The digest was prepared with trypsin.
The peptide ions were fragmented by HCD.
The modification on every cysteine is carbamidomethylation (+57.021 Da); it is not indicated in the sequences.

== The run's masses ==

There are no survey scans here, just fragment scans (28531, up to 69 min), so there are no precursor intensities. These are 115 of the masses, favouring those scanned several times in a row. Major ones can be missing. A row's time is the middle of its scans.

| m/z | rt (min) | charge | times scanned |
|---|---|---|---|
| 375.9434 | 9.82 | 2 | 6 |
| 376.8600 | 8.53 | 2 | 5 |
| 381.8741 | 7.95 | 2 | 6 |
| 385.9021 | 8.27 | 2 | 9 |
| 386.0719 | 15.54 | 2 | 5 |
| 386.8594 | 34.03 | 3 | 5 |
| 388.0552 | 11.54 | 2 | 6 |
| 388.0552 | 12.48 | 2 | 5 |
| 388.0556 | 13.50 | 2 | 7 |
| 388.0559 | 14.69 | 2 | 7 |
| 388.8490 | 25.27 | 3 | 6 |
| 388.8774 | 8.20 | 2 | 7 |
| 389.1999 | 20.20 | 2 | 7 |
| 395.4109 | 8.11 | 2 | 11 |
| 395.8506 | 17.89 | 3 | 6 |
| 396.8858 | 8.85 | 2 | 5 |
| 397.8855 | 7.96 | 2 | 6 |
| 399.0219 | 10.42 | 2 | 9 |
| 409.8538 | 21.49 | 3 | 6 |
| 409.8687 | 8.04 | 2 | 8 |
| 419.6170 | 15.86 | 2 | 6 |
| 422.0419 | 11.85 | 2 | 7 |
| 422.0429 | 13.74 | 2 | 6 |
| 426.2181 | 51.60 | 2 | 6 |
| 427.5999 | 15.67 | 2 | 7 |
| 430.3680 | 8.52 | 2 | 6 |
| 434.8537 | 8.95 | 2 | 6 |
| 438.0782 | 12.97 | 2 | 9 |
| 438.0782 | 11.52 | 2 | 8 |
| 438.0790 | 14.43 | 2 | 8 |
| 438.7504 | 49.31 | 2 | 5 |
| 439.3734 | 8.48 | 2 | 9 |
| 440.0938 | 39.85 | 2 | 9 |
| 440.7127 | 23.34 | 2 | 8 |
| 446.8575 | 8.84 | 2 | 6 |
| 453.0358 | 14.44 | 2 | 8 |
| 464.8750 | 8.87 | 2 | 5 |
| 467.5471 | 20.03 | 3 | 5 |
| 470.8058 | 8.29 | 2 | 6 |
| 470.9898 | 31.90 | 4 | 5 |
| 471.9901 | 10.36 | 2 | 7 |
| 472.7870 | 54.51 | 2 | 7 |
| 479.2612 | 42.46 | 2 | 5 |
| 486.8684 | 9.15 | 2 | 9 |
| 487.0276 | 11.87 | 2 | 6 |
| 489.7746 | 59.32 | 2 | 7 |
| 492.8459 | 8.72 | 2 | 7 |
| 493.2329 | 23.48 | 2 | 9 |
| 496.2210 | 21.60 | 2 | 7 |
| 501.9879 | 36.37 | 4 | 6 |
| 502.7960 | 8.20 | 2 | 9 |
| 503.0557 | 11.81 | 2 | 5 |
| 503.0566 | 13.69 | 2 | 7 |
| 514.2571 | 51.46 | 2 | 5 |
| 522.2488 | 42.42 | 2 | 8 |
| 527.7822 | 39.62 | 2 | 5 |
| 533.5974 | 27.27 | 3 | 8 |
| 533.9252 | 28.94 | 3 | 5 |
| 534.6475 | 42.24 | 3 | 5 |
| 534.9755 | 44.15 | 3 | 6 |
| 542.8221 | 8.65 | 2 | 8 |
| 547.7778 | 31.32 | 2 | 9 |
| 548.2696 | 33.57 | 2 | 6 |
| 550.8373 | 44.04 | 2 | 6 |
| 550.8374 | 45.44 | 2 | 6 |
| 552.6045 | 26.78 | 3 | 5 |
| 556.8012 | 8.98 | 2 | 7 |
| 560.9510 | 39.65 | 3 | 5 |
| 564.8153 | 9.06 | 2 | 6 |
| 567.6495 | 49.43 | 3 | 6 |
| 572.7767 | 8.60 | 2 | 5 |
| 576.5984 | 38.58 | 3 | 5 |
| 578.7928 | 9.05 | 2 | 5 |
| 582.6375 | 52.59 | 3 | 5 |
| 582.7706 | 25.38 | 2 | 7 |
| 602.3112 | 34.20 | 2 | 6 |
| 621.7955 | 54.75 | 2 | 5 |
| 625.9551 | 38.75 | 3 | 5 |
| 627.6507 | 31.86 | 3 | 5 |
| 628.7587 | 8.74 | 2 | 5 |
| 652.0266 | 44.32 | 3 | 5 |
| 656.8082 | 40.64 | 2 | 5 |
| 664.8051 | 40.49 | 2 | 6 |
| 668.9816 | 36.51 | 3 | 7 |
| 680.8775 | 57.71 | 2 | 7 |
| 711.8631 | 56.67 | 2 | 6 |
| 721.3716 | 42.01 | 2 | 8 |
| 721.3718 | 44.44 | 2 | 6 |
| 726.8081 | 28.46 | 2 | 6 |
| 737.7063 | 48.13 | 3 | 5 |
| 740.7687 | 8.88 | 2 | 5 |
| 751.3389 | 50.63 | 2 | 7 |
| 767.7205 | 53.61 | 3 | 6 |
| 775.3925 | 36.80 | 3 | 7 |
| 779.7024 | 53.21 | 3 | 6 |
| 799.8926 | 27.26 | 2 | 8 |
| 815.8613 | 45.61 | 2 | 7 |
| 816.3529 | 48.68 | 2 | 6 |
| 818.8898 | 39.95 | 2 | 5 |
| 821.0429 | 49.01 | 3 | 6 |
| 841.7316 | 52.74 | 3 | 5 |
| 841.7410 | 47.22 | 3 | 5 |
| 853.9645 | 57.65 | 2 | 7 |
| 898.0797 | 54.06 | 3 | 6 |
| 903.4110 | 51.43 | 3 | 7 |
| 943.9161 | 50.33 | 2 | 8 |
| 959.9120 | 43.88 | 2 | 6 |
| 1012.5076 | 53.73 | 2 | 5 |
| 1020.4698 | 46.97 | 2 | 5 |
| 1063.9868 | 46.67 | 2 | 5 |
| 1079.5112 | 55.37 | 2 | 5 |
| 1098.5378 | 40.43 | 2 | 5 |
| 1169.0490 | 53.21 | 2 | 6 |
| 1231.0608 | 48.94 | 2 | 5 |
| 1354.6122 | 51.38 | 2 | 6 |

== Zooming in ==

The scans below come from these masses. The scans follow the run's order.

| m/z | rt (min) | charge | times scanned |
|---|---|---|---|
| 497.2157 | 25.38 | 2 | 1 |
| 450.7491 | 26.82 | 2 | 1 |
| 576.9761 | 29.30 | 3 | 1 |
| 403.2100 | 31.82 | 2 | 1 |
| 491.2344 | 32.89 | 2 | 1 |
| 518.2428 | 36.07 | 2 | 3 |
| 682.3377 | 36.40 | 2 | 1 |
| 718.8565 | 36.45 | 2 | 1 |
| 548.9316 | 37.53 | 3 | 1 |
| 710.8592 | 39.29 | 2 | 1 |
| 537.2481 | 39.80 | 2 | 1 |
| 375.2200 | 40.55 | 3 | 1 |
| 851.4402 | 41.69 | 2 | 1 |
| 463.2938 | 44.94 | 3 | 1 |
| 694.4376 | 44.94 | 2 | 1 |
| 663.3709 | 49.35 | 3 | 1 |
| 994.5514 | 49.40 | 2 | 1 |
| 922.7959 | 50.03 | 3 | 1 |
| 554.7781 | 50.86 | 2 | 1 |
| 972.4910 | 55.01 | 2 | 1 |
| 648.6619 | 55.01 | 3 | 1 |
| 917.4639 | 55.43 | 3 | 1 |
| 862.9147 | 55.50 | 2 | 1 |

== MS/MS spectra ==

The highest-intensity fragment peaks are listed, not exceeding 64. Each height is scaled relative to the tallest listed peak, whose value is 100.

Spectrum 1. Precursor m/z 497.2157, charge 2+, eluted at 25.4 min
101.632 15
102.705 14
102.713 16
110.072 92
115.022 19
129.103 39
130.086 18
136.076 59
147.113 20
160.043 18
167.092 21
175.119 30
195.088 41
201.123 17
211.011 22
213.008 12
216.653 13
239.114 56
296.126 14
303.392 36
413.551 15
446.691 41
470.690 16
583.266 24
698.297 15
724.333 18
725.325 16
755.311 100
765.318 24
Assigned peaks: 175.119 [y1 +R], 583.266 [y4 +CTF], 698.297 [y5 +D], 755.311 [y6 +G], 446.691 [y7++ +H], 239.114 [b2 +TH], 167.092 [HG-CO internal], 195.088 [HG internal], 110.072 [H immonium]
Putative peptide: THGDCTFR
Certainty: near certain
Lower-ranked matches: none close

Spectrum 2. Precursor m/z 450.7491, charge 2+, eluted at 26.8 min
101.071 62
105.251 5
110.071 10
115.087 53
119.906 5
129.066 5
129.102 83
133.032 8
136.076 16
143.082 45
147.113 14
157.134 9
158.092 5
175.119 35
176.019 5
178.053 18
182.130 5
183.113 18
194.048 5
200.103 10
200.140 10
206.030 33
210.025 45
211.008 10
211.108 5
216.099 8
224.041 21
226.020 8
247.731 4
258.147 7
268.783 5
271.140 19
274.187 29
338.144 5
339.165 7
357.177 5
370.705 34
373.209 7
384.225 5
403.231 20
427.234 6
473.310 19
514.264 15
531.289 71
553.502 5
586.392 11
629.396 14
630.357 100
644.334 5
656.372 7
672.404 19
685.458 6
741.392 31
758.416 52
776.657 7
Assigned peaks: 175.119 [y1 +R], 274.187 [y2 +V], 403.231 [y3 +E], 531.289 [y4 +Q], 630.357 [y5 +V], 758.416 [y6 +Q], 143.082 [b2 +AA], 271.140 [b3 +Q], 158.092 [y1-NH3], 514.264 [y4-NH3], 741.392 [y6-NH3], 370.705 [y6-H2O++], 115.087 [a2], 200.103 [AQ internal], 339.165 [VQE-H2O internal], 357.177 [VQE internal], 101.071 [Q immonium]
Putative peptide: AAQVQEVR
Certainty: near certain
Lower-ranked matches: none close

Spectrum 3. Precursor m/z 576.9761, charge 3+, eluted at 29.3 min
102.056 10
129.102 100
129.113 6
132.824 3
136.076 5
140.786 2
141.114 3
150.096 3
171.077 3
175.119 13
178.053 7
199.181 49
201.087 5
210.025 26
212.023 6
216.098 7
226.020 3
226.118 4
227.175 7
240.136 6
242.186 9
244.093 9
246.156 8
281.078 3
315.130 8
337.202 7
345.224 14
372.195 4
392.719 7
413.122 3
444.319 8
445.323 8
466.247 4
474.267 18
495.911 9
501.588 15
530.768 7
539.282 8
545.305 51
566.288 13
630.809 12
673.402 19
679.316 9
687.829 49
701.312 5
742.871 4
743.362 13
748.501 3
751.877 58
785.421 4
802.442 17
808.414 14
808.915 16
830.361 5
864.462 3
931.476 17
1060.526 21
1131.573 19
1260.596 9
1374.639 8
Assigned peaks: 175.119 [y1 +R], 246.156 [y2 +A], 345.224 [y3 +V], 474.267 [y4 +E], 545.305 [y5 +A], 673.402 [y6 +K], 337.202 [y6++], 802.442 [y7 +E], 931.476 [y8 +E], 466.247 [y8++], 1060.526 [y9 +E], 530.768 [y9++], 1131.573 [y10 +A], 566.288 [y10++], 1260.596 [y11 +E], 630.809 [y11++], 1374.639 [y12 +N], 687.829 [y12++], 751.877 [y13++ +K], 501.588 [y13+++], 808.414 [y14++ +L], 539.282 [y14+++], 227.175 [b2 +IL], 785.421 [y7-NH3], 392.719 [y7-H2O++], 679.316 [y12-NH3++], 742.871 [y13-H2O++], 743.362 [y13-NH3++], 199.181 [a2], 201.087 [EA internal], 216.098 [NE-CO internal], 242.186 [LK internal], 244.093 [NE internal], 315.130 [NEA internal], 102.056 [E immonium], 129.113 [R immonium], 808.915 [y14++ 13C]
Putative peptide: ILKNEAEEEKAEVAR
Certainty: near certain
Lower-ranked matches: none close

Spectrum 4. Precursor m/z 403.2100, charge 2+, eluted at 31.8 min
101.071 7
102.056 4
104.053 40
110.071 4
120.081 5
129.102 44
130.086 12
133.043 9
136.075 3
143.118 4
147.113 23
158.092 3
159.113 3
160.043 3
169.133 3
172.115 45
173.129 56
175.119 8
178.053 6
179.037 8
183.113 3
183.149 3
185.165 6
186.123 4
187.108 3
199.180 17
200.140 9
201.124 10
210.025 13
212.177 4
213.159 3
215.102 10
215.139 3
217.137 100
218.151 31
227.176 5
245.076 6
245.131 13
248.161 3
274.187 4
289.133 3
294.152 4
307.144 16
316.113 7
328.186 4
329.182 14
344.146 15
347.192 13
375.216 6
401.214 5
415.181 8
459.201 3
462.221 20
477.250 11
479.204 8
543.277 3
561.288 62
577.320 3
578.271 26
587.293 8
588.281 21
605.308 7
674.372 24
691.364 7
Assigned peaks: 147.113 [y1 +K], 218.151 [y2 +A], 347.192 [y3 +E], 462.221 [y4 +D], 561.288 [y5 +V], 674.372 [y6 +I], 245.131 [b2 +MI], 129.102 [y1-H2O], 130.086 [y1-NH3], 200.140 [y2-H2O], 201.124 [y2-NH3], 329.182 [y3-H2O], 543.277 [y5-H2O], 217.137 [a2], 185.165 [IV-CO internal], 187.108 [VD-CO internal], 213.159 [IV internal], 215.102 [VD internal], 245.076 [DE internal], 316.113 [DEA internal], 328.186 [IVD internal], 344.146 [VDE internal], 415.181 [VDEA internal], 102.056 [E immonium], 104.053 [M immonium]
Putative peptide: MIVDEAK
Certainty: near certain
Lower-ranked matches: none close

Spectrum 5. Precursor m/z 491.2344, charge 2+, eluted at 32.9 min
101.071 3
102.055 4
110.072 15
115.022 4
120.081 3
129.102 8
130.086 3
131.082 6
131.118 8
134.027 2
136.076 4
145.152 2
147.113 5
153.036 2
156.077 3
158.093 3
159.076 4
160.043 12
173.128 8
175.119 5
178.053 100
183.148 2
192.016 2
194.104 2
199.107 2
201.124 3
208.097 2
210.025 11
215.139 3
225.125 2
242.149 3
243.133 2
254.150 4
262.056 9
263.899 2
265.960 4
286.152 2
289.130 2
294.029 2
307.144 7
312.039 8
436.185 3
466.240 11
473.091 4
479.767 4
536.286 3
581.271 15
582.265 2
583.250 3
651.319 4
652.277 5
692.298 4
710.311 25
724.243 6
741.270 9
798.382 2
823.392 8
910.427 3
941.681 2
Assigned peaks: 175.119 [y1 +R], 466.240 [y3 +YQ], 581.271 [y4 +D], 710.311 [y5 +E], 823.392 [y6 +L], 910.427 [y7 +S], 159.076 [b2 +AS], 158.093 [y1-NH3], 286.152 [y2-NH3], 692.298 [y5-H2O], 254.150 [b3-H2O], 131.082 [a2], 101.071 [Q immonium], 102.055 [E immonium], 136.076 [Y immonium]
Putative peptide: ASLEDYQR
Certainty: near certain
Lower-ranked matches: none close

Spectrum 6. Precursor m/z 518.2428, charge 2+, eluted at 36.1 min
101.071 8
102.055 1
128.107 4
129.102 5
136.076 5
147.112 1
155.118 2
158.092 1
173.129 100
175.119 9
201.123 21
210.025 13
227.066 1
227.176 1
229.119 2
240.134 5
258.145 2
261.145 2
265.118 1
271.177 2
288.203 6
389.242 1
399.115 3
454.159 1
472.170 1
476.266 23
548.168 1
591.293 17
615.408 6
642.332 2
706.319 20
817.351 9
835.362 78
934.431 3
Assigned peaks: 147.112 [y1 +K], 476.266 [y4 +DTL], 591.293 [y5 +D], 706.319 [y6 +D], 835.362 [y7 +E], 934.431 [y8 +V], 201.123 [b2 +TV], 129.102 [y1-H2O], 817.351 [y7-H2O], 173.129 [a2], 229.119 [VE internal], 102.055 [E immonium]
Putative peptide: TVEDDDTLK
Certainty: very likely
Lower-ranked matches: none close

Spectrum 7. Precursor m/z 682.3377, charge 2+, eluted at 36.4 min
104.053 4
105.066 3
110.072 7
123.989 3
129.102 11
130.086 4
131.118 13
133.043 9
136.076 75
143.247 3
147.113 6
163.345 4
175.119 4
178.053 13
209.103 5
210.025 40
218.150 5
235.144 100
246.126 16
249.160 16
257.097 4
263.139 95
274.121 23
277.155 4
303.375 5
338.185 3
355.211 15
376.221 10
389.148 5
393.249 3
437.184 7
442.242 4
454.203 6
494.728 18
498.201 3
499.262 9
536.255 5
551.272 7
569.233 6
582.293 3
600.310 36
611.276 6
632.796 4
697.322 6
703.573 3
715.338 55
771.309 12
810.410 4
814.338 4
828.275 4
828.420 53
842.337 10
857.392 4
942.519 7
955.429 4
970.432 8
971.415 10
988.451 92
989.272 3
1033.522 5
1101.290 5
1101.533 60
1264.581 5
Assigned peaks: 147.113 [y1 +K], 218.150 [y2 +A], 355.211 [y3 +H], 442.242 [y4 +S], 499.262 [y5 +G], 600.310 [y6 +T], 715.338 [y7 +D], 828.420 [y8 +I], 988.451 [y9 +C], 494.728 [y9++], 1101.533 [y10 +I], 551.272 [y10++], 632.796 [y11++ +Y], 263.139 [b2 +VY], 376.221 [b3 +I], 536.255 [b4 +C], 129.102 [y1-H2O], 130.086 [y1-NH3], 338.185 [y3-NH3], 582.293 [y6-H2O], 697.322 [y7-H2O], 810.410 [y8-H2O], 970.432 [y9-H2O], 971.415 [y9-NH3], 235.144 [a2], 209.103 [HA internal], 246.126 [IC-CO internal], 249.160 [YI-CO internal], 274.121 [IC internal], 277.155 [YI internal], 389.148 [CID internal], 437.184 [YIC internal], 110.072 [H immonium], 133.043 [C(cam) immonium], 136.076 [Y immonium]
Putative peptide: VYICIDTGSHAK
Certainty: near certain
Lower-ranked matches: none close

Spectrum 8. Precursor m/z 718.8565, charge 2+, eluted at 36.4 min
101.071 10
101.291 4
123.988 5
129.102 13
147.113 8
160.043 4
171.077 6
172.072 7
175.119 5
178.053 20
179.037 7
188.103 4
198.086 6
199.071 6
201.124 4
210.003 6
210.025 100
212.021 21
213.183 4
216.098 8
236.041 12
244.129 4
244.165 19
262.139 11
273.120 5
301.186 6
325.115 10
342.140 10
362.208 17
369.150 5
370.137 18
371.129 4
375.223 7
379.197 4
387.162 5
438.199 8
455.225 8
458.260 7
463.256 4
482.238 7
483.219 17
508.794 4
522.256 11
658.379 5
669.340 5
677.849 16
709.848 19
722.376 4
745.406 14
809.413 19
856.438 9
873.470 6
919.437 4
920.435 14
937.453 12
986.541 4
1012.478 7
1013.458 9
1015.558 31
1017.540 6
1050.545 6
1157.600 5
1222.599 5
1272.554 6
Assigned peaks: 147.113 [y1 +K], 262.139 [y2 +D], 375.223 [y3 +L], 522.256 [y4 +M[Oxidation]], 722.376 [y6 +TV], 809.413 [y7 +S], 937.453 [y8 +Q], 1050.545 [y9 +I], 216.098 [b2 +QS], 273.120 [b3 +G], 387.162 [b4 +N], 129.102 [y1-H2O], 244.129 [y2-H2O], 458.260 [y4-CH4SO], 658.379 [y6-CH4SO], 745.406 [y7-CH4SO], 873.470 [y8-CH4SO], 920.435 [y8-NH3], 198.086 [b2-H2O], 199.071 [b2-NH3], 369.150 [b4-H2O], 370.137 [b4-NH3], 482.238 [b5-H2O], 483.219 [b5-NH3], 101.071 [a1], 188.103 [a2], 709.848 [p-H2O++]
Putative peptide: QSGNIQSTVM[Oxidation]LDK
Certainty: near certain
Lower-ranked matches: none close

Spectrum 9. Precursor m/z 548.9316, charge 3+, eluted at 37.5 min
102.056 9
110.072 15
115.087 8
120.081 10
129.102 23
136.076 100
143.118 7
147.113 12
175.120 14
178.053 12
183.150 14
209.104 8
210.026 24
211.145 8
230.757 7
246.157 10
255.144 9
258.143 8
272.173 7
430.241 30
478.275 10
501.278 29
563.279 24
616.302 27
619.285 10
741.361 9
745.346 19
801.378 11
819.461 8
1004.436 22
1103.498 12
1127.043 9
Assigned peaks: 175.120 [y1 +R], 272.173 [y2 +P], 430.241 [y4 +SA], 501.278 [y5 +A], 616.302 [y6 +D], 745.346 [y7 +E], 1004.436 [y9 +CV], 1103.498 [y10 +V], 741.361 [y14++], 801.378 [b7], 255.144 [y2-NH3], 209.104 [AH internal], 102.056 [E immonium], 110.072 [H immonium], 136.076 [Y immonium]
Putative peptide: YGIAHVCVEDASAPR
Certainty: near certain
Lower-ranked matches: none close

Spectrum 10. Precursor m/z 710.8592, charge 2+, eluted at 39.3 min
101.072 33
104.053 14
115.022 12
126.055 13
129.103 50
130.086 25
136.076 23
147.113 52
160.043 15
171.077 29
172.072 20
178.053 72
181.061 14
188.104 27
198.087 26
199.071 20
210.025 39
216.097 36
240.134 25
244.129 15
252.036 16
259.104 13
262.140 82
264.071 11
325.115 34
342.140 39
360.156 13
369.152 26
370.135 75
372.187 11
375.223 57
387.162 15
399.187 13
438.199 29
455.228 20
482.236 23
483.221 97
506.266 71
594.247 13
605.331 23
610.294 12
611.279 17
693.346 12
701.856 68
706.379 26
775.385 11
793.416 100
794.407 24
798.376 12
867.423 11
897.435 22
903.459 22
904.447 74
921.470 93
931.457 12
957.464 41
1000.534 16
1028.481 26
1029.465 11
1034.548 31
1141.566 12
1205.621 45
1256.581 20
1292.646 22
Against scan 8, the neutral mass is about 15.99 Da lighter. Shared peaks include scan 8's b2, b4, y1, y2 and y3. Moved by the same mass: scan 8's y4 to 506.266, y6 to 706.379, y7 to 793.416, y8 to 921.470, y9 to 1034.548.
Assigned peaks: 147.113 [y1 +K], 262.140 [y2 +D], 375.223 [y3 +L], 506.266 [y4 +M], 605.331 [y5 +V], 706.379 [y6 +T], 793.416 [y7 +S], 921.470 [y8 +Q], 1034.548 [y9 +I], 1205.621 [y11 +GN], 1292.646 [y12 +S], 216.097 [b2 +QS], 387.162 [b4 +GN], 129.103 [y1-H2O], 130.086 [y1-NH3], 244.129 [y2-H2O], 903.459 [y8-H2O], 904.447 [y8-NH3], 198.087 [b2-H2O], 199.071 [b2-NH3], 369.152 [b4-H2O], 370.135 [b4-NH3], 482.236 [b5-H2O], 483.221 [b5-NH3], 610.294 [b6-H2O], 611.279 [b6-NH3], 798.376 [b8-H2O], 897.435 [b9-H2O], 1028.481 [b10-H2O], 1029.465 [b10-NH3], 1141.566 [b11-H2O], 1256.581 [b12-H2O], 101.072 [a1], 188.104 [a2], 701.856 [p-H2O++], 172.072 [GN internal], 259.104 [SGN internal], 360.156 [MLD internal], 372.187 [SGNI internal], 104.053 [M immonium]
Putative peptide: QSGNIQSTVMLDK
Certainty: near certain
Lower-ranked matches: none close

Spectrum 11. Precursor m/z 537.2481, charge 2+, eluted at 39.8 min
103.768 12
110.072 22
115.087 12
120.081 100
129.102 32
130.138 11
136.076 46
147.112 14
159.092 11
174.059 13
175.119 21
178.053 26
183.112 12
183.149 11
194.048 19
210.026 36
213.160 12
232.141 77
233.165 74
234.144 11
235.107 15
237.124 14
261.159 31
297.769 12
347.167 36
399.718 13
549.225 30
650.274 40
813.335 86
Assigned peaks: 175.119 [y1 +R], 232.141 [y2 +G], 347.167 [y3 +N[Deamidated]], 549.225 [y5 +SD], 650.274 [y6 +T], 813.335 [y7 +Y], 261.159 [b2 +LF], 233.165 [a2], 120.081 [F immonium], 136.076 [Y immonium]
Putative peptide: LFYTSDN[Deamidated]GR
Certainty: near certain
Lower-ranked matches: none close

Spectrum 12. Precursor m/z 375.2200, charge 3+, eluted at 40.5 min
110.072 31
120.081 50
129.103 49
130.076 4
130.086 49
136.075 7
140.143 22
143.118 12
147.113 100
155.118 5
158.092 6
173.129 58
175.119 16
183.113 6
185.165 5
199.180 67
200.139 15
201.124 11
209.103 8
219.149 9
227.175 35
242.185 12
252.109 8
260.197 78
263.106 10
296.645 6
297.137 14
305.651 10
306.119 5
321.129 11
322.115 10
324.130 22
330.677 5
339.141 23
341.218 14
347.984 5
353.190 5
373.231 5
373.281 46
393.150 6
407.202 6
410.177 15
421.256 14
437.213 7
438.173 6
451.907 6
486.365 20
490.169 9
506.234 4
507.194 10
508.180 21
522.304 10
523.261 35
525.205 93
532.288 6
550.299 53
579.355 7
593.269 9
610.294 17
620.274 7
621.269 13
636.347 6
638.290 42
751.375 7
Assigned peaks: 147.113 [y1 +K], 260.197 [y2 +L], 373.281 [y3 +I], 486.365 [y4 +L], 339.141 [b3 +SNH], 410.177 [b4 +A], 525.205 [b5 +D], 263.106 [b5++], 638.290 [b6 +L], 751.375 [b7 +L], 129.103 [y1-H2O], 130.086 [y1-NH3], 242.185 [y2-H2O], 321.129 [b3-H2O], 322.115 [b3-NH3], 393.150 [b4-NH3], 507.194 [b5-H2O], 508.180 [b5-NH3], 620.274 [b6-H2O], 621.269 [b6-NH3], 610.294 [a6], 199.180 [LL-CO internal], 209.103 [HA internal], 227.175 [LL internal], 252.109 [NH internal], 324.130 [HAD internal], 437.213 [HADL internal], 438.173 [NHAD internal], 110.072 [H immonium]
Putative peptide: SNHADLLILK
Certainty: near certain
Lower-ranked matches: none close

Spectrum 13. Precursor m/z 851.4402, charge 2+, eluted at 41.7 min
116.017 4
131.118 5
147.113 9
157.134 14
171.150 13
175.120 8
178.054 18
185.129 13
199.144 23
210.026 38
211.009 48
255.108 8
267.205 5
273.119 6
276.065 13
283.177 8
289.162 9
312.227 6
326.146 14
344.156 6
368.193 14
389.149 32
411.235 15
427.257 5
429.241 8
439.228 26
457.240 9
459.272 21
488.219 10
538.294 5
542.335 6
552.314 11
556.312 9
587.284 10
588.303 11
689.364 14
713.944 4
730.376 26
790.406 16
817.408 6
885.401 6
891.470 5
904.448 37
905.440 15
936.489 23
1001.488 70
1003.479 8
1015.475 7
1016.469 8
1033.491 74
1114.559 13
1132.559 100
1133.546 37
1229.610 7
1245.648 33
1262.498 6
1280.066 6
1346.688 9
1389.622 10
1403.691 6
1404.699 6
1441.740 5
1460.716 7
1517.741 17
Assigned peaks: 175.120 [y1 +R], 289.162 [y2 +N], 459.272 [y4 +GL], 588.303 [y5 +E], 689.364 [y6 +T], 790.406 [y7 +T], 904.448 [y8 +N], 1033.491 [y9 +E], 1132.559 [y10 +V], 1245.648 [y11 +I], 1346.688 [y12 +T], 1403.691 [y13 +G], 1460.716 [y14 +G], 1517.741 [y15 +G], 185.129 [b2 +IA], 457.240 [b6], 1114.559 [b12], 1015.475 [y9-H2O], 1016.469 [y9-NH3], 439.228 [b6-H2O], 552.314 [b7-H2O], 157.134 [a2], 273.119 [GGGT internal], 1404.699 [y13 13C]
Putative peptide: IAGGGTIVENTTEGLNR
Certainty: near certain
Lower-ranked matches: none close
Probably mixed in: VVICDLPSSPGQETAK, charge 2, m/z 850.93; its peaks: 147.113 [y1], 199.144 [b2], 312.227 [b3], 587.284 [b5], 730.376 [y7], 817.408 [y8], 1001.488 [y10], 1389.622 [y13]

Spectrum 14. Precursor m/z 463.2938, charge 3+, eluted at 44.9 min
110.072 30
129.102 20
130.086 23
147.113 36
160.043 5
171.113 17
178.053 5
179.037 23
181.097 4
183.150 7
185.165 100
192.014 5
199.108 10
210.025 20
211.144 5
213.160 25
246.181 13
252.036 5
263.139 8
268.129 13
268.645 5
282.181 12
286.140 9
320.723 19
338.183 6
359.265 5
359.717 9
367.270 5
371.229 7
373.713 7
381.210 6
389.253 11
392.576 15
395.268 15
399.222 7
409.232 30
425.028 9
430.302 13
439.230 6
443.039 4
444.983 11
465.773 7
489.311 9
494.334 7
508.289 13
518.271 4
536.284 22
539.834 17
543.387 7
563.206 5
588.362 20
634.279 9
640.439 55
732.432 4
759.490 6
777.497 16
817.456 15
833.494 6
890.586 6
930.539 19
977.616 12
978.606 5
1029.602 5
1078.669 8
Assigned peaks: 147.113 [y1 +K], 246.181 [y2 +V], 359.265 [y3 +L], 430.302 [y4 +A], 543.387 [y5 +I], 640.439 [y6 +P], 320.723 [y6++], 777.497 [y7 +H], 389.253 [y7++], 890.586 [y8 +L], 977.616 [y9 +S], 489.311 [y9++], 1078.669 [y10 +T], 539.834 [y10++], 588.362 [y11++ +P], 392.576 [y11+++], 213.160 [b2 +LV], 1029.602 [b10], 129.102 [y1-H2O], 130.086 [y1-NH3], 185.165 [a2], 171.113 [PT-CO internal], 181.097 [PT-H2O internal], 183.150 [PI-CO internal], 199.108 [PT internal], 211.144 [PI internal], 268.129 [PTS-H2O internal], 282.181 [PIA internal], 286.140 [PTS internal], 338.183 [SLH internal], 395.268 [PIAL internal], 399.222 [PTSL internal], 439.230 [TSLH internal], 494.334 [PIALV internal], 536.284 [PTSLH internal], 110.072 [H immonium]
Putative peptide: LVPTSLHPIALVK
Certainty: near certain
Lower-ranked matches: none close

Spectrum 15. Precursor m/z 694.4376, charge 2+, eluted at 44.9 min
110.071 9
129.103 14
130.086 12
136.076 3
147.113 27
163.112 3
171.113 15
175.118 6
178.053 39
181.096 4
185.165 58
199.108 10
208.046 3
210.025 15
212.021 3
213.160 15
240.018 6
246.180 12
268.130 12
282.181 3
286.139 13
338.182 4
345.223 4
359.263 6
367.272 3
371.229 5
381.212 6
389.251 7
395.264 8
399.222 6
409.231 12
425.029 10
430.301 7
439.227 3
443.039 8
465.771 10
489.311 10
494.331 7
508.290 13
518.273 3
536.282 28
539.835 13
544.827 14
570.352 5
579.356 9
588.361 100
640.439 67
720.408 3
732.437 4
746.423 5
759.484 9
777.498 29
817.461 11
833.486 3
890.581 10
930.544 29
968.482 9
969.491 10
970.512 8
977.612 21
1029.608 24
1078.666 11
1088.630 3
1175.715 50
The same neutral mass as scan 14, in a different charge state and at about the same time. Recurring here: that scan's y7, y7++, y8, y9, y9++, y10, y10++ and y11++.
Assigned peaks: 147.113 [y1 +K], 246.180 [y2 +V], 359.263 [y3 +L], 430.301 [y4 +A], 640.439 [y6 +PI], 777.498 [y7 +H], 389.251 [y7++], 890.581 [y8 +L], 977.612 [y9 +S], 489.311 [y9++], 1078.666 [y10 +T], 539.835 [y10++], 1175.715 [y11 +P], 588.361 [y11++], 213.160 [b2 +LV], 1029.608 [b10], 129.103 [y1-H2O], 130.086 [y1-NH3], 579.356 [y11-H2O++], 185.165 [a2], 171.113 [PT-CO internal], 181.096 [PT-H2O internal], 199.108 [PT internal], 268.130 [PTS-H2O internal], 282.181 [PIA internal], 286.139 [PTS internal], 338.182 [SLH internal], 395.264 [PIAL internal], 399.222 [PTSL internal], 439.227 [TSLH internal], 494.331 [PIALV internal], 536.282 [PTSLH internal], 110.071 [H immonium]
Putative peptide: LVPTSLHPIALVK
Certainty: near certain
Lower-ranked matches: none close

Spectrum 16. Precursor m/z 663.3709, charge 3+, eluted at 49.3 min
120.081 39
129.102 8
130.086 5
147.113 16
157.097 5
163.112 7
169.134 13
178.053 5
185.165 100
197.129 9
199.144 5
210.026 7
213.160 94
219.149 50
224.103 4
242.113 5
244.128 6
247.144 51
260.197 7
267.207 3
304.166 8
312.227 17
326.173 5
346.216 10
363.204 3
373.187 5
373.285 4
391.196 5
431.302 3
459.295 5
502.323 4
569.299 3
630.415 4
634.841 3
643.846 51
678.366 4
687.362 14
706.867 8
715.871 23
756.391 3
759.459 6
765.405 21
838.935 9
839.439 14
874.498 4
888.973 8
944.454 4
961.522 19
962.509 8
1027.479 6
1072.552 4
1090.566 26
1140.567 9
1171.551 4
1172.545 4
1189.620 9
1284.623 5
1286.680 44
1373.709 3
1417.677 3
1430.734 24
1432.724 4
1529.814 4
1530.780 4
Assigned peaks: 147.113 [y1 +K], 260.197 [y2 +I], 373.285 [y3 +L], 502.323 [y4 +E], 630.415 [y5 +K], 759.459 [y6 +E], 874.498 [y7 +D], 961.522 [y8 +S], 1090.566 [y9 +E], 1189.620 [y10 +V], 1286.680 [y11 +P], 643.846 [y11++], 1373.709 [y12 +S], 687.362 [y12++], 1430.734 [y13 +G], 715.871 [y13++], 1529.814 [y14 +V], 765.405 [y14++], 838.935 [y15++ +F], 213.160 [b2 +IV], 312.227 [b3 +V], 459.295 [b4 +F], 129.102 [y1-H2O], 130.086 [y1-NH3], 1072.552 [y9-H2O], 634.841 [y11-H2O++], 706.867 [y13-H2O++], 756.391 [y14-H2O++], 185.165 [a2], 431.302 [a4], 157.097 [VG internal], 169.134 [PV-CO internal], 197.129 [PV internal], 199.144 [VV internal], 219.149 [VF-CO internal], 224.103 [GSP-H2O internal], 242.113 [GSP internal], 244.128 [VGS internal], 247.144 [VF internal], 304.166 [FVG internal], 326.173 [PVE internal], 391.196 [FVGS internal], 120.081 [F immonium], 839.439 [y15++ 13C]
Putative peptide: IVVFVGSPVESDEKELIK
Certainty: near certain
Lower-ranked matches: none close

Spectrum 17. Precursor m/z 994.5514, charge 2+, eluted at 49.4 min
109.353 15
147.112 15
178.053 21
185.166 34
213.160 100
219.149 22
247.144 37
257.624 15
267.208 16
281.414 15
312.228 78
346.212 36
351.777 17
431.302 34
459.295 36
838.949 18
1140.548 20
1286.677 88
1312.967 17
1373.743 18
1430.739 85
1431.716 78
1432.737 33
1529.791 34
The same neutral mass as scan 16, in a different charge state and at about the same time. Shared peaks include that scan's b2, b3, b4, y1, y11, y13, y14 and y15++.
Assigned peaks: 147.112 [y1 +K], 1286.677 [y11], 1373.743 [y12 +S], 1430.739 [y13 +G], 1529.791 [y14 +V], 838.949 [y15++ +F], 213.160 [b2 +IV], 312.228 [b3 +V], 459.295 [b4 +F], 185.166 [a2], 431.302 [a4], 219.149 [VF-CO internal], 247.144 [VF internal], 346.212 [VVF internal]
Putative peptide: IVVFVGSPVESDEKELIK
Certainty: very likely
Lower-ranked matches: none close

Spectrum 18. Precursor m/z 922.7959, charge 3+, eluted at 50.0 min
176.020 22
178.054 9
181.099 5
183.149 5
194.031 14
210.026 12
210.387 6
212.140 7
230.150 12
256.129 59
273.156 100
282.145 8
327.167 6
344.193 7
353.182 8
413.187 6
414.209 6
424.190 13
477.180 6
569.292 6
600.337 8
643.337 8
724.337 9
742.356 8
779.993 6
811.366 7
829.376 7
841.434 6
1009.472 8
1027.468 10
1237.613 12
Assigned peaks: 273.156 [y2 +PR[Deamidated]], 344.193 [y3 +A], 643.337 [y6 +PTT], 841.434 [y8 +PT], 742.356 [b11], 829.376 [b12 +S], 1027.468 [b14 +PT], 1237.613 [b16 +PI], 256.129 [y2-NH3], 327.167 [y3-NH3], 424.190 [b7-H2O], 724.337 [b11-H2O], 811.366 [b12-H2O], 1009.472 [b14-H2O], 569.292 [PTPTTA internal]
Putative peptide: GGGGGGVGAATSPTPIVISM[Oxidation]QNPTPTTAPR[Deamidated]
Certainty: toss-up
Lower-ranked matches: none close

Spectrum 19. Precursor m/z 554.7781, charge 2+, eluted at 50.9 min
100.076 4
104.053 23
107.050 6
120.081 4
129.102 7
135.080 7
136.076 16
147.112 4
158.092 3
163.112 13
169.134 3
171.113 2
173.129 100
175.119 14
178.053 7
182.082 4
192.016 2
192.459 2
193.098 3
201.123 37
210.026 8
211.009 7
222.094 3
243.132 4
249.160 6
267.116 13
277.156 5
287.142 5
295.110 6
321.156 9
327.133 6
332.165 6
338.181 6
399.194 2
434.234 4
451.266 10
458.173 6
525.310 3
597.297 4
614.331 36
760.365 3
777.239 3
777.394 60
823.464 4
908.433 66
Assigned peaks: 175.119 [y1 +R], 338.181 [y2 +Y], 451.266 [y3 +L], 614.331 [y4 +Y], 777.394 [y5 +Y], 908.433 [y6 +M], 201.123 [b2 +SL], 332.165 [b3 +M], 158.092 [y1-NH3], 321.156 [y2-NH3], 760.365 [y5-NH3], 173.129 [a2], 249.160 [YL-CO internal], 267.116 [MY-CO internal], 277.156 [YL internal], 295.110 [MY internal], 327.133 [YY internal], 458.173 [MYY internal], 104.053 [M immonium], 136.076 [Y immonium]
Putative peptide: SLMYYLYR
Certainty: near certain
Lower-ranked matches: none close

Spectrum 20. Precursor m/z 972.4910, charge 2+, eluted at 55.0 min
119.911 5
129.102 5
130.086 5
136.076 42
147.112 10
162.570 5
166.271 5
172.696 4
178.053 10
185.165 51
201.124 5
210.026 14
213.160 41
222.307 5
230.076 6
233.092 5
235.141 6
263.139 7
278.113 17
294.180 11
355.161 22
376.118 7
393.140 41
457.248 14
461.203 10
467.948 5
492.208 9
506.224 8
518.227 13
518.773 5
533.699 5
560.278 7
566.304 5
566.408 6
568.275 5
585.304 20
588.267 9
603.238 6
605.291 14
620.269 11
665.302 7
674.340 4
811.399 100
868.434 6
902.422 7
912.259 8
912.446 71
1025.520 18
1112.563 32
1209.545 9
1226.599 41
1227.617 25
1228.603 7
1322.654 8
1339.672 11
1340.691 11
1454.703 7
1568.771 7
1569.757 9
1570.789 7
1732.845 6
Assigned peaks: 147.112 [y1 +K], 294.180 [y2 +F], 457.248 [y3 +Y], 585.304 [y4 +Q], 811.399 [y6 +PE], 912.446 [y7 +T], 1025.520 [y8 +I], 1112.563 [y9 +S], 1226.599 [y10 +N], 1339.672 [y11 +L], 1454.703 [y12 +D], 1568.771 [y13 +N], 213.160 [b2 +IV], 605.291 [b5 +YND], 129.102 [y1-H2O], 130.086 [y1-NH3], 568.275 [y4-NH3], 1322.654 [y11-NH3], 588.267 [b5-NH3], 902.422 [b8-NH3], 185.165 [a2], 201.124 [SI internal], 230.076 [ND internal], 263.139 [VY internal], 278.113 [YN internal], 355.161 [PEQ internal], 393.140 [YND internal], 492.208 [VYND internal], 506.224 [YNDL internal], 518.227 [PEQY internal], 136.076 [Y immonium]
Putative peptide: IVYNDLNSITPEQYFK
Certainty: near certain
Lower-ranked matches: none close

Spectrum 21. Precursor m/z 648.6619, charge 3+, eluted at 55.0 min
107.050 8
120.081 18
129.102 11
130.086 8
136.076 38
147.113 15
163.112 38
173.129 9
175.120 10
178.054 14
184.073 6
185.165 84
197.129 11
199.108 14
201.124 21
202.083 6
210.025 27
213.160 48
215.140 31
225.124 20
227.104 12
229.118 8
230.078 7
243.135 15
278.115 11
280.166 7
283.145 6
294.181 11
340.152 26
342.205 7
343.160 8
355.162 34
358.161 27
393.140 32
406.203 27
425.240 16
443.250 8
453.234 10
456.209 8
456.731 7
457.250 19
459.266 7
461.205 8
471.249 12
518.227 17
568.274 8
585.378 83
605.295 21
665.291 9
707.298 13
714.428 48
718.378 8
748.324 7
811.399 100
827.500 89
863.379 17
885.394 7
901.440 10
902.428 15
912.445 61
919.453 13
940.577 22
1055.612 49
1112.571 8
The same neutral mass as scan 20, at another charge and at about the same time. The peaks in common include that scan's b2, b5, y1, y2, y3, y6, y7 and y9.
Assigned peaks: 147.113 [y1 +K], 294.181 [y2 +F], 457.250 [y3 +Y], 811.399 [y6 +PEQ], 406.203 [y6++], 912.445 [y7 +T], 456.731 [y7++], 1112.571 [y9 +SI], 213.160 [b2 +IV], 605.295 [b5 +YND], 718.378 [b6 +L], 919.453 [b8 +NS], 129.102 [y1-H2O], 130.086 [y1-NH3], 568.274 [y4-NH3], 901.440 [b8-H2O], 902.428 [b8-NH3], 185.165 [a2], 343.160 [NDL internal], 355.162 [PEQ internal], 393.140 [YND internal], 456.209 [TPEQ internal], 518.227 [PEQY internal], 665.291 [PEQYF internal], 120.081 [F immonium], 136.076 [Y immonium]
Putative peptide: IVYNDLNSITPEQYFK
Certainty: near certain
Lower-ranked matches: none close
Probably mixed in: ELDILEPTVIR, charge 2, m/z 649.37; its peaks: 175.120 [y1], 243.135 [b2], 358.161 [b3], 471.249 [b4], 827.500 [y7], 1055.612 [y9]

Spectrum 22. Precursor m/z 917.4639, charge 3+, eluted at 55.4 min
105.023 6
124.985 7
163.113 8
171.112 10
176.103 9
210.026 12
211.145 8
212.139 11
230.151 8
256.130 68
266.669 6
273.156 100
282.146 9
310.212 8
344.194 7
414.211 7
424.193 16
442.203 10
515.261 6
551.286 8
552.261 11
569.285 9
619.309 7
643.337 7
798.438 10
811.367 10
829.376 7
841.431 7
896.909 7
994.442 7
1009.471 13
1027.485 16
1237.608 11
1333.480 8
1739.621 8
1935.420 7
Assigned peaks: 176.103 [y1 +R[Deamidated]], 273.156 [y2 +P], 344.194 [y3 +A], 643.337 [y6 +PTT], 841.431 [y8 +PT], 442.203 [b7], 829.376 [b12], 1027.485 [b14 +PT], 1237.608 [b16 +PI], 256.130 [y2-NH3], 424.193 [b7-H2O], 552.261 [b9-H2O], 811.367 [b12-H2O], 1009.471 [b14-H2O], 211.145 [PI internal], 310.212 [PIV internal]
Putative peptide: GGGGGGVGAATSPTPIVISMQNPTPTTAPR[Deamidated]
Certainty: toss-up
Lower-ranked matches: none close

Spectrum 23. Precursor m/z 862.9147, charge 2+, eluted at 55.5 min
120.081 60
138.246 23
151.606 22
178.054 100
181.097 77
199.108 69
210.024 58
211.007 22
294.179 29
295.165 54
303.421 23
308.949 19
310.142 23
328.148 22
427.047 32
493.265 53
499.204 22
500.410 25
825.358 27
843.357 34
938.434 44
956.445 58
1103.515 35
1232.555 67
Assigned peaks: 295.165 [y2 +LY], 493.265 [y4 +PT], 843.357 [b8], 956.445 [b9 +L], 1103.515 [b10 +F], 1232.555 [b11 +E], 825.358 [b8-H2O], 938.434 [b9-H2O], 181.097 [PT-H2O internal], 199.108 [PT internal], 328.148 [EPT internal], 120.081 [F immonium]
Putative peptide: VHTTMEGSLFEPTLY
Certainty: very likely
Lower-ranked matches: none close

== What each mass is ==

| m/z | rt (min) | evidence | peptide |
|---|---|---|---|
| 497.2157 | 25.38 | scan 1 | THGDCTFR |
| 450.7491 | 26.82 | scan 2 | AAQVQEVR |
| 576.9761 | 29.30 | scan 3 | ILKNEAEEEKAEVAR |
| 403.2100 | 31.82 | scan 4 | MIVDEAK |
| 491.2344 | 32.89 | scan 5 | ASLEDYQR |
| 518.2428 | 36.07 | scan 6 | TVEDDDTLK |
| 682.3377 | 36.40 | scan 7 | VYICIDTGSHAK |
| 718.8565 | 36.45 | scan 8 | QSGNIQSTVM[Oxidation]LDK |
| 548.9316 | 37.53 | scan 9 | YGIAHVCVEDASAPR |
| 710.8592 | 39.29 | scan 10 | QSGNIQSTVMLDK |
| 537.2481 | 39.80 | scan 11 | LFYTSDN[Deamidated]GR |
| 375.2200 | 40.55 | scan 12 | SNHADLLILK |
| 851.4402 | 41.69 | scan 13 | IAGGGTIVENTTEGLNR |
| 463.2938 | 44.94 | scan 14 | LVPTSLHPIALVK |
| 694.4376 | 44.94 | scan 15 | LVPTSLHPIALVK |
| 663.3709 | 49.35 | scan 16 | IVVFVGSPVESDEKELIK |
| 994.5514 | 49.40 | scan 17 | IVVFVGSPVESDEKELIK |
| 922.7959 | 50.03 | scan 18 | GGGGGGVGAATSPTPIVISM[Oxidation]QNPTPTTAPR[Deamidated] (only a guess) |
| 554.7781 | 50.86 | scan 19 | SLMYYLYR |
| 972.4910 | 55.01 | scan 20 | IVYNDLNSITPEQYFK |
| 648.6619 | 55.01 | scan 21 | IVYNDLNSITPEQYFK |
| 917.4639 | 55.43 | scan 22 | GGGGGGVGAATSPTPIVISMQNPTPTTAPR[Deamidated] (only a guess) |
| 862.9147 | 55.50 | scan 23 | VHTTMEGSLFEPTLY |